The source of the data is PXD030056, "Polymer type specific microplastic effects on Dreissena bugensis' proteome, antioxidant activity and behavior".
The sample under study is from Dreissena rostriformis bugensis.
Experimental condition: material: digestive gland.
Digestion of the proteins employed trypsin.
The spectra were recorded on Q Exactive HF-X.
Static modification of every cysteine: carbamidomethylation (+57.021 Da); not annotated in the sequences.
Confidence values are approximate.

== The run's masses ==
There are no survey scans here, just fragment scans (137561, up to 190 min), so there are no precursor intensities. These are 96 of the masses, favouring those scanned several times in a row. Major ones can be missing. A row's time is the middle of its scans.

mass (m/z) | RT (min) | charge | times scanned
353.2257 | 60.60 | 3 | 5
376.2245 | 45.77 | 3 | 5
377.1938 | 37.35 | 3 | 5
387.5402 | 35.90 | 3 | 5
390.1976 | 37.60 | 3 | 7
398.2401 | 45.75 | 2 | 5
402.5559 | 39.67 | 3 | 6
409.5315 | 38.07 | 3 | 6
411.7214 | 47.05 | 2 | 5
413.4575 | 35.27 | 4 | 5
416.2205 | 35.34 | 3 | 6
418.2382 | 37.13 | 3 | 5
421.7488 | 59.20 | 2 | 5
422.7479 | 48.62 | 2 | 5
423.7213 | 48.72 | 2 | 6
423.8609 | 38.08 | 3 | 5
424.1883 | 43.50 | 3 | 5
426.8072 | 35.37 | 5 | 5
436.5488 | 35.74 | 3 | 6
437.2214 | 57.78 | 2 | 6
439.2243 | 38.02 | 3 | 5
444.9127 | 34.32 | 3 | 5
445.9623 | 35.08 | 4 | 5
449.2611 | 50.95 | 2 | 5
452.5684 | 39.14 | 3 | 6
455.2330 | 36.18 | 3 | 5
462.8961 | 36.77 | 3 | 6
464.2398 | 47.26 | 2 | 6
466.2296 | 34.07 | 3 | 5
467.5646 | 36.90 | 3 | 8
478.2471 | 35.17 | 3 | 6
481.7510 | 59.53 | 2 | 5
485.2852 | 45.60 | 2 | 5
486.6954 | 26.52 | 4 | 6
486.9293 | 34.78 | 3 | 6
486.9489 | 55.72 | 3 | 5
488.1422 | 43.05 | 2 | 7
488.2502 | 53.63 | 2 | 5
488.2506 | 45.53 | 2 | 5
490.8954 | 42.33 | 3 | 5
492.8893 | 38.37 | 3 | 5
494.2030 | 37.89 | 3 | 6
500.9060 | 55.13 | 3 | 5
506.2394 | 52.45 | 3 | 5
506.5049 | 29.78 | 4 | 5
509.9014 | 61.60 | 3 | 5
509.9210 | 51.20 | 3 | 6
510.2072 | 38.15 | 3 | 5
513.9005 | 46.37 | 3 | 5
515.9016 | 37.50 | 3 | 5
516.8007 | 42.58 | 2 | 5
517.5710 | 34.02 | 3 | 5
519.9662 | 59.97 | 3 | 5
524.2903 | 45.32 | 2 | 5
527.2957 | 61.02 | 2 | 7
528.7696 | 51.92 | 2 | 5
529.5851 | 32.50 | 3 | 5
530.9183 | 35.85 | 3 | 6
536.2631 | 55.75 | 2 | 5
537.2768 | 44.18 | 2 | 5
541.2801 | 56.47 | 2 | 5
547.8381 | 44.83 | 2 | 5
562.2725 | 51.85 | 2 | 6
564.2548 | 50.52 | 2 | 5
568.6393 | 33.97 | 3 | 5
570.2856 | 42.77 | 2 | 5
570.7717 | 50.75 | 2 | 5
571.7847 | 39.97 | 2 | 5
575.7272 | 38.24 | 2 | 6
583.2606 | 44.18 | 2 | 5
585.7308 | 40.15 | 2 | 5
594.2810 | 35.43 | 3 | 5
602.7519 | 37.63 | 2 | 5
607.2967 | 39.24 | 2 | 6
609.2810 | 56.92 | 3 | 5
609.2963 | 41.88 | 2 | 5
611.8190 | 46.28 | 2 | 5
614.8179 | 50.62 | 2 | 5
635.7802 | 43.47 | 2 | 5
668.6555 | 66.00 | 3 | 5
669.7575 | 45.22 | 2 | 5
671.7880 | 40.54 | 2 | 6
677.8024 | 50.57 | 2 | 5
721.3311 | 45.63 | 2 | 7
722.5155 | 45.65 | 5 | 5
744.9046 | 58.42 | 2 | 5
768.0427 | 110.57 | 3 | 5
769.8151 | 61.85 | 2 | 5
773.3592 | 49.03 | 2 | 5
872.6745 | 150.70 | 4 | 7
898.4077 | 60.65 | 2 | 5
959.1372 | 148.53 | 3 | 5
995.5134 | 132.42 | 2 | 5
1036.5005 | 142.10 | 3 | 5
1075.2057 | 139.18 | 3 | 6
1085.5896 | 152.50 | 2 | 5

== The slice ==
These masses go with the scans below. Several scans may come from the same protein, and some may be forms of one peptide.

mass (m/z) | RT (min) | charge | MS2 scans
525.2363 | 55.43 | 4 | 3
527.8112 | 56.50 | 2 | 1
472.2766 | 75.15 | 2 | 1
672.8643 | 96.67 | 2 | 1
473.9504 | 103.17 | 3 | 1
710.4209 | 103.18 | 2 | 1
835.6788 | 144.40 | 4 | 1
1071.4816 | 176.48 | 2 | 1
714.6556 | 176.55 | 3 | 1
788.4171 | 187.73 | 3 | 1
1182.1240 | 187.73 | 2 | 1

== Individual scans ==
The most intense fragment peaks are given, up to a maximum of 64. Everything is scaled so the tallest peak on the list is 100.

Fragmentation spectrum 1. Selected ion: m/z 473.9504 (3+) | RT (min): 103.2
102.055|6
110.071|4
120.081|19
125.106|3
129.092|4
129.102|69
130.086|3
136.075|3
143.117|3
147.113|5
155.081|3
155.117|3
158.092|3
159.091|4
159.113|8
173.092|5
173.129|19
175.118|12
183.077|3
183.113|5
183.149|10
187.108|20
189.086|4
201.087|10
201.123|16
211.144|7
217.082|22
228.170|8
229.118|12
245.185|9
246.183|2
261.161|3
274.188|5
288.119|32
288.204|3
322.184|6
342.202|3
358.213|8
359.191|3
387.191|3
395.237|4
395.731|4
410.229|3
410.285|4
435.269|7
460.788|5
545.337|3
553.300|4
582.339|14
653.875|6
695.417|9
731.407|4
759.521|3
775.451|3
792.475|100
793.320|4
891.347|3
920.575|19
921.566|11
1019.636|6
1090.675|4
Top candidate: LSEAVKPIFLFR (99%)
Identified fragments: 102.06 (imm. E), 120.08 (imm. F), 158.09 (y1-17), 173.09 (int EA-28), 173.13 (a2), 175.12 (y1), 183.08 (int EA-18), 183.11 (b2-18), 183.15 (int PI-28), 189.09 (int SE-28), 201.09 (int EA), 201.12 (b2), 211.14 (int PI), 217.08 (int SE), 228.17 (int VK), 261.16 (int IF), 288.12 (int SEA), 322.18 (y2), 358.21 (int PIF), 435.27 (y3), 460.79 (y7^2), 582.34 (y4), 653.88 (y11^2), 695.42 (y5), 775.45 (y6-17), 792.48 (y6), 920.58 (y7), 1019.64 (y8), 1090.68 (y9)

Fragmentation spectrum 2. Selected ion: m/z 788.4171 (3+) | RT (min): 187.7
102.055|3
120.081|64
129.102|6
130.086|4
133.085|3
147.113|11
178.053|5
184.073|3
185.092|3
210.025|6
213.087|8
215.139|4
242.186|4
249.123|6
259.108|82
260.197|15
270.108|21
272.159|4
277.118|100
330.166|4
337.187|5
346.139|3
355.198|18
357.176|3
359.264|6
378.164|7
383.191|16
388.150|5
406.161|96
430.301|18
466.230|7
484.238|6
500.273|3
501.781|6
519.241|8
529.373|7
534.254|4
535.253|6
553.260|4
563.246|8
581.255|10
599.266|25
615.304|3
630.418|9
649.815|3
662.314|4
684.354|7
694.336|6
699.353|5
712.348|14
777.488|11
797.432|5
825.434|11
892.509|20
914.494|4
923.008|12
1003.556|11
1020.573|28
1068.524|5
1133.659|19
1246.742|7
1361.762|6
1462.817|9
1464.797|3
Top candidate: [+42.0106]-SFEIPDGLTDLLQDFTVAVLK (99%)
Identified fragments: 102.06 (a1), 120.08 (imm. F), 129.10 (y1-18), 130.09 (y1-17), 147.11 (y1), 185.09 (int PD-28), 213.09 (int PD), 215.14 (int LT), 242.19 (y2-18), 249.12 (a2), 259.11 (b2-18), 260.20 (y2), 270.11 (int PDG), 272.16 (int GLT), 277.12 (b2), 330.17 (int LTD), 357.18 (int LQD), 359.26 (y3), 378.16 (a3), 383.19 (int IPDG), 388.15 (b3-18), 406.16 (b3), 430.30 (y4), 484.24 (int PDGLT), 501.78 (y9-18^2), 519.24 (b4), 529.37 (y5), 599.27 (int PDGLTD), 630.42 (y6), 777.49 (y7), 892.51 (y8), 914.49 (y17-17^2), 923.01 (y17^2), 1003.56 (y9-17), 1020.57 (y9), 1133.66 (y10), 1246.74 (y11), 1361.76 (y12), 1462.82 (y13)

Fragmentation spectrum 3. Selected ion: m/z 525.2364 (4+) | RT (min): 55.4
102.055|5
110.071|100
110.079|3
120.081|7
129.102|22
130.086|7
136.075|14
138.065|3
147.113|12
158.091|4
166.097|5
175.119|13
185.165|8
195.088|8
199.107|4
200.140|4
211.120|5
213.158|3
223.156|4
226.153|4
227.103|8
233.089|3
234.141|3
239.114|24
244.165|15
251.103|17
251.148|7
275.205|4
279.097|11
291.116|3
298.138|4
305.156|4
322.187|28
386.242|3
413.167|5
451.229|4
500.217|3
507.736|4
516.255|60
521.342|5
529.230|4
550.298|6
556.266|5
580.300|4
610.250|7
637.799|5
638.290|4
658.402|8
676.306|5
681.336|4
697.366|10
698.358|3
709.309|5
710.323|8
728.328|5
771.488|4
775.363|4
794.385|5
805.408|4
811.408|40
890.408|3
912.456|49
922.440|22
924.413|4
Top candidate: YDPEADDDEPDDKIVHPK (60%); else something unlisted (40%)
Identified fragments: 102.06 (imm. E), 110.07 (imm. H), 129.10 (y1-18), 130.09 (y1-17), 136.08 (imm. Y), 147.11 (y1), 226.15 (y2-18), 244.17 (y2), 251.10 (a2), 279.10 (b2), 298.14 (int PEA), 413.17 (int DPEA), 580.30 (y10-18^2)
Likely interfering peptide: HTNFVEFR, 2+, precursor 525.26. Ions: 175.12 (y1), 239.11 (b2), 322.19 (y2), 451.23 (y3), 550.30 (y4), 697.37 (y5), 811.41 (y6), 912.46 (y7)

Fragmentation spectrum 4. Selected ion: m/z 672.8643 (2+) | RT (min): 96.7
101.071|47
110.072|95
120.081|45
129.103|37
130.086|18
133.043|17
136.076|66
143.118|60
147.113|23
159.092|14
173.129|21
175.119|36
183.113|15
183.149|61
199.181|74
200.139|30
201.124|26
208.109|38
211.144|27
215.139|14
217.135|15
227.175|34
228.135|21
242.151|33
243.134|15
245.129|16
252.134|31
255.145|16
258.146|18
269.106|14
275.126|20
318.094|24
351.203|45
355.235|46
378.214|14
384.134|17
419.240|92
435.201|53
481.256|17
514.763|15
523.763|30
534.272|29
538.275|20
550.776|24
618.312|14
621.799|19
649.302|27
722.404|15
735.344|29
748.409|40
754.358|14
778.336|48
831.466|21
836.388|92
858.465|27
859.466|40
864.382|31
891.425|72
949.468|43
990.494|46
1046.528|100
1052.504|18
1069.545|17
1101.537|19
Top candidate: LLQVLEDVCQK (99%)
Identified fragments: 101.07 (imm. Q), 129.10 (y1-18), 130.09 (y1-17), 133.04 (imm. C(cam)), 147.11 (y1), 199.18 (a2), 227.18 (b2), 258.15 (y2-17), 355.24 (b3), 435.20 (y3), 534.27 (y4), 550.78 (y9-18^2), 649.30 (y5), 778.34 (y6), 891.43 (y7), 990.49 (y8), 1101.54 (y9-17)

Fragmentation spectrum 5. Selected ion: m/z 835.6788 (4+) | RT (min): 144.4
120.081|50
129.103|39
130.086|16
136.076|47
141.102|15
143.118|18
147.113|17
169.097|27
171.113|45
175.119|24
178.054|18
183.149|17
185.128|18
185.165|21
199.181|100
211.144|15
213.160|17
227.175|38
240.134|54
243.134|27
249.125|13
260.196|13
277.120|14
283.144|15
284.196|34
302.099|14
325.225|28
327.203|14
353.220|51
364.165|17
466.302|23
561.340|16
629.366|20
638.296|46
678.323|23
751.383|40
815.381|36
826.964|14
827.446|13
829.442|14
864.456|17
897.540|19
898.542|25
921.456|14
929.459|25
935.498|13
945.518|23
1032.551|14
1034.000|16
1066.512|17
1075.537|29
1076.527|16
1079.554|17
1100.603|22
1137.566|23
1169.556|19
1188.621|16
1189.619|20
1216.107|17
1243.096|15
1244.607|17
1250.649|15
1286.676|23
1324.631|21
Top candidate: LIPAALIYFGSED[+14.0157]QKEHYLSDALLSETSSK (15%); else LIPAALIYFGSEDQKE[+14.0157]HYLSDALLSETSSK (10%); else LIPAALIYFGSE[+14.0157]DQKEHYLSDALLSETSSK (10%); else something unlisted (65%)
The peaks do not settle the modification site.
Identified fragments for the first candidate: 120.08 (imm. F), 129.10 (y1-18), 130.09 (y1-17), 136.08 (imm. Y), 147.11 (y1), 199.18 (a2), 227.18 (b2), 240.13 (int PAA), 353.22 (int IPAA), 466.30 (b5), 629.37 (int PAALIY), 638.30 (y6), 751.38 (y7), 864.46 (y8), 935.50 (y9), 1137.57 (y11), 1169.56 (y21^2), 1243.10 (y22^2), 1250.65 (y12), 1324.63 (y23^2)

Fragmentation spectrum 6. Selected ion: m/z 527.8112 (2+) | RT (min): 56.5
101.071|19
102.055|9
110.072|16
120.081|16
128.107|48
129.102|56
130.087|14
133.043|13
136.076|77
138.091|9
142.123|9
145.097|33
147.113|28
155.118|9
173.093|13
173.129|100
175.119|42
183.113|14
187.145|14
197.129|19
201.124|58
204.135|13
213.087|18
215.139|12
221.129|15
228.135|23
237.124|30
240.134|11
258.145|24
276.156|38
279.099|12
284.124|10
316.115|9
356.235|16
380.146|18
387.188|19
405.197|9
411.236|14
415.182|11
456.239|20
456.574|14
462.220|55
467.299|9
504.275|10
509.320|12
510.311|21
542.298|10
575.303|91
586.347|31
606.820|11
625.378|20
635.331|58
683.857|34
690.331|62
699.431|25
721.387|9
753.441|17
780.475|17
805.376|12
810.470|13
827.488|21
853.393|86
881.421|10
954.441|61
Top candidate: GAVQIWRPK (90%)
Identified fragments: 101.07 (a2), 129.10 (y1-18), 130.09 (y1-17), 147.11 (y1), 228.14 (b3), 586.35 (y4), 699.43 (y5), 810.47 (y6-17), 827.49 (y6)

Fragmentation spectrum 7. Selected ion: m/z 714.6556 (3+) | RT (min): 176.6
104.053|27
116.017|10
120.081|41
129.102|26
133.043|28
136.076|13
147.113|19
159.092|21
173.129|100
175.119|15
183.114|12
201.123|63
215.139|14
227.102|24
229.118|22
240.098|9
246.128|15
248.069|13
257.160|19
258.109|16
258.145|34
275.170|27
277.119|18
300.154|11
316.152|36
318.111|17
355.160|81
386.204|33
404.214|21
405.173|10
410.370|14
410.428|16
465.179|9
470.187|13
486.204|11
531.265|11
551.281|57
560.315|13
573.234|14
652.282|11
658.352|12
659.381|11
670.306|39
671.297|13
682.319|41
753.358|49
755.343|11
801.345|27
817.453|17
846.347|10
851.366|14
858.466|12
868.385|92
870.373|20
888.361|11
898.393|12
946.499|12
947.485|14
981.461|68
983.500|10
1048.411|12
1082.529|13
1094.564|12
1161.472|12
Top candidate: SLDPEQMSCILDAMFEQK (99%)
Identified fragments: 104.05 (imm. M), 120.08 (imm. F), 129.10 (y1-18), 133.04 (imm. C(cam)), 147.11 (y1), 173.13 (a2), 183.11 (b2-18), 201.12 (b2), 227.10 (int PE), 229.12 (int LD), 240.10 (int EQ-18), 248.07 (int SC), 257.16 (y2-18), 258.11 (int EQ), 258.15 (y2-17), 275.17 (y2), 277.12 (int FE), 300.15 (int LDA), 316.15 (b3), 318.11 (int DAM), 355.16 (int PEQ), 386.20 (y3-18), 404.21 (y3), 405.17 (int FEQ), 465.18 (int DAMF), 470.19 (int DPEQ), 486.20 (int PEQM), 551.28 (y4), 573.23 (int PEQMS), 652.28 (b6-18), 670.31 (b6), 682.32 (y5), 753.36 (y6), 801.35 (b7), 851.37 (y7-17), 868.39 (y7), 870.37 (b8-18), 888.36 (b8), 981.46 (y8), 1048.41 (b9), 1094.56 (y9), 1161.47 (b10)

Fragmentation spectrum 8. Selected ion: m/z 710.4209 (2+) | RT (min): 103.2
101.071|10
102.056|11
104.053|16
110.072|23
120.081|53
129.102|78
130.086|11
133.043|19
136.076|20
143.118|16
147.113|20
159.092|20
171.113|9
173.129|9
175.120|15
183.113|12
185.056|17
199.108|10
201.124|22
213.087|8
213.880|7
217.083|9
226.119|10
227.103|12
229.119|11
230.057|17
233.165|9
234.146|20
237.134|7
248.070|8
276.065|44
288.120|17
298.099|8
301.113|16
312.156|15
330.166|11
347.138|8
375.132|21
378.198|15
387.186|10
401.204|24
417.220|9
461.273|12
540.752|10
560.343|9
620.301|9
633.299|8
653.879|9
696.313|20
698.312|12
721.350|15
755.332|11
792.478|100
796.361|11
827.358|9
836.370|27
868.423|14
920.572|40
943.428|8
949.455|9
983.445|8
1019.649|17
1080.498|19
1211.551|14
Same neutral mass as scan 1, at another charge and at about the same time. Shared peaks include scan 1's b2, y1, y6, y7, y8 and y11^2.
Top candidate: LSEAVKPIFLFR (99%)
Identified fragments: 102.06 (imm. E), 120.08 (imm. F), 173.13 (a2), 175.12 (y1), 183.11 (b2-18), 201.12 (b2), 288.12 (int SEA), 312.16 (b3-18), 330.17 (b3), 387.19 (int SEAV), 401.20 (b4), 653.88 (y11^2), 792.48 (y6), 920.57 (y7), 1019.65 (y8)

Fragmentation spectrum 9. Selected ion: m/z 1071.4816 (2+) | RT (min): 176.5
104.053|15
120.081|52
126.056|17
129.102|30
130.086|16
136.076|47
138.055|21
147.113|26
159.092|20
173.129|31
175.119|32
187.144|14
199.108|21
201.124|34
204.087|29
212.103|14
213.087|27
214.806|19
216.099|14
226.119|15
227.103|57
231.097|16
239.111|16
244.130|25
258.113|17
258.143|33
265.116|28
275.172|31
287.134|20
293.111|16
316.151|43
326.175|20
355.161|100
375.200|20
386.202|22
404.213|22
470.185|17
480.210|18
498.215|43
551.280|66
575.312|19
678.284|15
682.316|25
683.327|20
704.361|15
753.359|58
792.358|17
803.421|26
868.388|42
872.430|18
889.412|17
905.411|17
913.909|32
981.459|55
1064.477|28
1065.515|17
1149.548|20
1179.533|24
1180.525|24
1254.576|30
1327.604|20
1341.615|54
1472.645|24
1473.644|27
Same neutral mass as scan 7, at another charge and at about the same time. Shared peaks include scan 7's y1, y2, y3, y4, y5, y6, y7 and y8.
Top candidate: SLDPEQMSCILDAMFEQK (99%)
Identified fragments: 104.05 (imm. M), 120.08 (imm. F), 129.10 (y1-18), 130.09 (y1-17), 147.11 (y1), 173.13 (a2), 199.11 (int PE-28), 201.12 (b2), 213.09 (int DP), 227.10 (int PE), 258.14 (y2-17), 275.17 (y2), 316.15 (b3), 355.16 (int PEQ), 386.20 (y3-18), 404.21 (y3), 470.19 (int DPEQ), 551.28 (y4), 682.32 (y5), 753.36 (y6), 792.36 (y13-17^2), 868.39 (y7), 905.41 (y15-17^2), 913.91 (y15^2), 981.46 (y8), 1254.58 (y10), 1341.62 (y11), 1472.65 (y12), 1473.64 (y12 13C)

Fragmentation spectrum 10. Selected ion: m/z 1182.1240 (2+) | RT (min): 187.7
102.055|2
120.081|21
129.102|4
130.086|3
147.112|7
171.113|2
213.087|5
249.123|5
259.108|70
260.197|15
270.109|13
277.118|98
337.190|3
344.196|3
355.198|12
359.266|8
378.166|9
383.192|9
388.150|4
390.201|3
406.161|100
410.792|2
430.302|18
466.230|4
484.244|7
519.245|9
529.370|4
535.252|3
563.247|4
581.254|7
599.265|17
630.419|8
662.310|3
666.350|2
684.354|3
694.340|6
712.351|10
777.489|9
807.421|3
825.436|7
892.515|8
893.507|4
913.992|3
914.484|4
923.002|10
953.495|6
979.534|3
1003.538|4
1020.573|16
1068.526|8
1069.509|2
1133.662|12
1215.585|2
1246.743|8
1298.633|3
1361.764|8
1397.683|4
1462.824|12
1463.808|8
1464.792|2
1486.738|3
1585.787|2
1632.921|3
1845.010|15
The same neutral mass as scan 2, in a different charge state and at about the same time. Recurring here: that scan's y7, y8, y9, y10, y11, y12, y13 and y17^2.
Top candidate: [+42.0106]-SFEIPDGLTDLLQDFTVAVLK (99%)
Identified fragments: 102.06 (a1), 120.08 (imm. F), 129.10 (y1-18), 130.09 (y1-17), 147.11 (y1), 171.11 (int GL), 213.09 (int PD), 249.12 (a2), 259.11 (b2-18), 260.20 (y2), 270.11 (int PDG), 277.12 (b2), 359.27 (y3), 378.17 (a3), 383.19 (int IPDG), 388.15 (b3-18), 390.20 (int FEI), 406.16 (b3), 430.30 (y4), 484.24 (int PDGLT), 519.25 (b4), 529.37 (y5), 599.27 (int PDGLTD), 630.42 (y6), 777.49 (y7), 892.52 (y8), 913.99 (y17-18^2), 914.48 (y17-17^2), 923.00 (y17^2), 979.53 (y18^2), 1003.54 (y9-17), 1020.57 (y9), 1133.66 (y10), 1246.74 (y11), 1361.76 (y12), 1462.82 (y13), 1632.92 (y15), 1845.01 (y17)

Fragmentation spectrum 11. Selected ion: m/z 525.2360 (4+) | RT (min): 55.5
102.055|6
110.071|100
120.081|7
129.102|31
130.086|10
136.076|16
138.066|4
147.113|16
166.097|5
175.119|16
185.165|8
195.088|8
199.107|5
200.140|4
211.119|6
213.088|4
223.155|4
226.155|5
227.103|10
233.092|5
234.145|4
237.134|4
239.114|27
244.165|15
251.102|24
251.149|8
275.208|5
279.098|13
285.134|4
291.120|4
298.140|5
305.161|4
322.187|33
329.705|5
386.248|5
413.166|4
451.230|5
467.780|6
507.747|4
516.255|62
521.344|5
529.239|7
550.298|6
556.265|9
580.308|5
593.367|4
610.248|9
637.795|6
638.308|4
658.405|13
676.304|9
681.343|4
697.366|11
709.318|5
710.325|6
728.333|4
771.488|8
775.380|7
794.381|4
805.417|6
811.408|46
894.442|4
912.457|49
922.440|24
Top candidate: YDPEADDDEPDDKIVHPK (60%); else something unlisted (40%)
Identified fragments: 102.06 (imm. E), 110.07 (imm. H), 129.10 (y1-18), 130.09 (y1-17), 136.08 (imm. Y), 147.11 (y1), 226.16 (y2-18), 244.17 (y2), 251.10 (a2), 279.10 (b2), 298.14 (int PEA), 413.17 (int DPEA), 580.31 (y10-18^2), 593.37 (y5), 638.31 (y11-17^2)
Likely interfering peptide: HTNFVEFR, 2+, precursor 525.26. Ions: 175.12 (y1), 239.11 (b2), 322.19 (y2), 451.23 (y3), 550.30 (y4), 697.37 (y5), 728.33 (b6), 811.41 (y6), 912.46 (y7)

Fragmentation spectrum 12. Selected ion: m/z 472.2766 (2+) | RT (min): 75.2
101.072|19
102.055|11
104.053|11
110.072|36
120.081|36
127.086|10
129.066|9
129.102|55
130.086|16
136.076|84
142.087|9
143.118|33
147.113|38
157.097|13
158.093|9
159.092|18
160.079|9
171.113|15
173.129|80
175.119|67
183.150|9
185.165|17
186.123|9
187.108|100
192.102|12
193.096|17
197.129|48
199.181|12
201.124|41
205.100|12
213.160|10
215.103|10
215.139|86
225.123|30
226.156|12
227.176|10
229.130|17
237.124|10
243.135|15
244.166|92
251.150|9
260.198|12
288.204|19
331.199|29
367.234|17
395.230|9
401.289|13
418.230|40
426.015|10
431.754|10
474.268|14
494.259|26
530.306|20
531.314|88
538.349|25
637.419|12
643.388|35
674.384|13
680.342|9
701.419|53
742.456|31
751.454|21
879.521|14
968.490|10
Top candidate: ELGILSPSK (85%); else something unlisted (15%)
Identified fragments: 102.06 (a1), 129.10 (y1-18), 130.09 (y1-17), 147.11 (y1), 215.14 (a2), 225.12 (b2-18), 243.14 (b2), 331.20 (y3), 395.23 (b4-18), 418.23 (y4), 531.31 (y5), 701.42 (y7)

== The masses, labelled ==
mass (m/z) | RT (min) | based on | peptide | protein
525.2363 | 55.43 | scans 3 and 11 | YDPEADDDEPDDKIVHPK (uncertain) | Cyclic nucleotide-binding domain-containing protein (A0A9D4GKH2), if the peptide is right
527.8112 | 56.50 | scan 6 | GAVQIWRPK | PDZ and LIM domain protein Zasp (A0A9D4RIS3)
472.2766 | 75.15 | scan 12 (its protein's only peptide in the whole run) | ELGILSPSK | C2H2-type domain-containing protein (A0A9D4RP06) (rests on one peptide)
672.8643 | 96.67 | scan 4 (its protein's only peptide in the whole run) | LLQVLEDVCQK | UBX domain-containing protein (A0A9D4RCP6) (rests on one peptide)
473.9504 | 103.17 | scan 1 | LSEAVKPIFLFR | Cyclic nucleotide-binding domain-containing protein (A0A9D4GKH2)
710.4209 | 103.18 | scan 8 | LSEAVKPIFLFR | Cyclic nucleotide-binding domain-containing protein (A0A9D4GKH2)
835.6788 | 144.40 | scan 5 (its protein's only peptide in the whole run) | LIPAALIYFGSED[+14.0157]QKEHYLSDALLSETSSK (only a guess) | UBX domain-containing protein (A0A9D4RCP6), if the peptide is right (rests on one peptide)
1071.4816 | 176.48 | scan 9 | SLDPEQMSCILDAMFEQK | Cyclic nucleotide-binding domain-containing protein (A0A9D4GKH2)
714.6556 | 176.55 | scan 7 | SLDPEQMSCILDAMFEQK | Cyclic nucleotide-binding domain-containing protein (A0A9D4GKH2)
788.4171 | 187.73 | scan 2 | [+42.0106]-SFEIPDGLTDLLQDFTVAVLK | Cyclic nucleotide-binding domain-containing protein (A0A9D4GKH2)
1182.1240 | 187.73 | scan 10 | [+42.0106]-SFEIPDGLTDLLQDFTVAVLK | Cyclic nucleotide-binding domain-containing protein (A0A9D4GKH2)

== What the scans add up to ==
- Scans 1, 2, 7, 8, 9 and 10: 3 peptides of Cyclic nucleotide-binding domain-containing protein (DPMN_118652, A0A9D4GKH2, Dreissena polymorpha). These scans cover residues 2-22 and 114-143 of its 164 residues. Scans 3 and 11 may belong here too.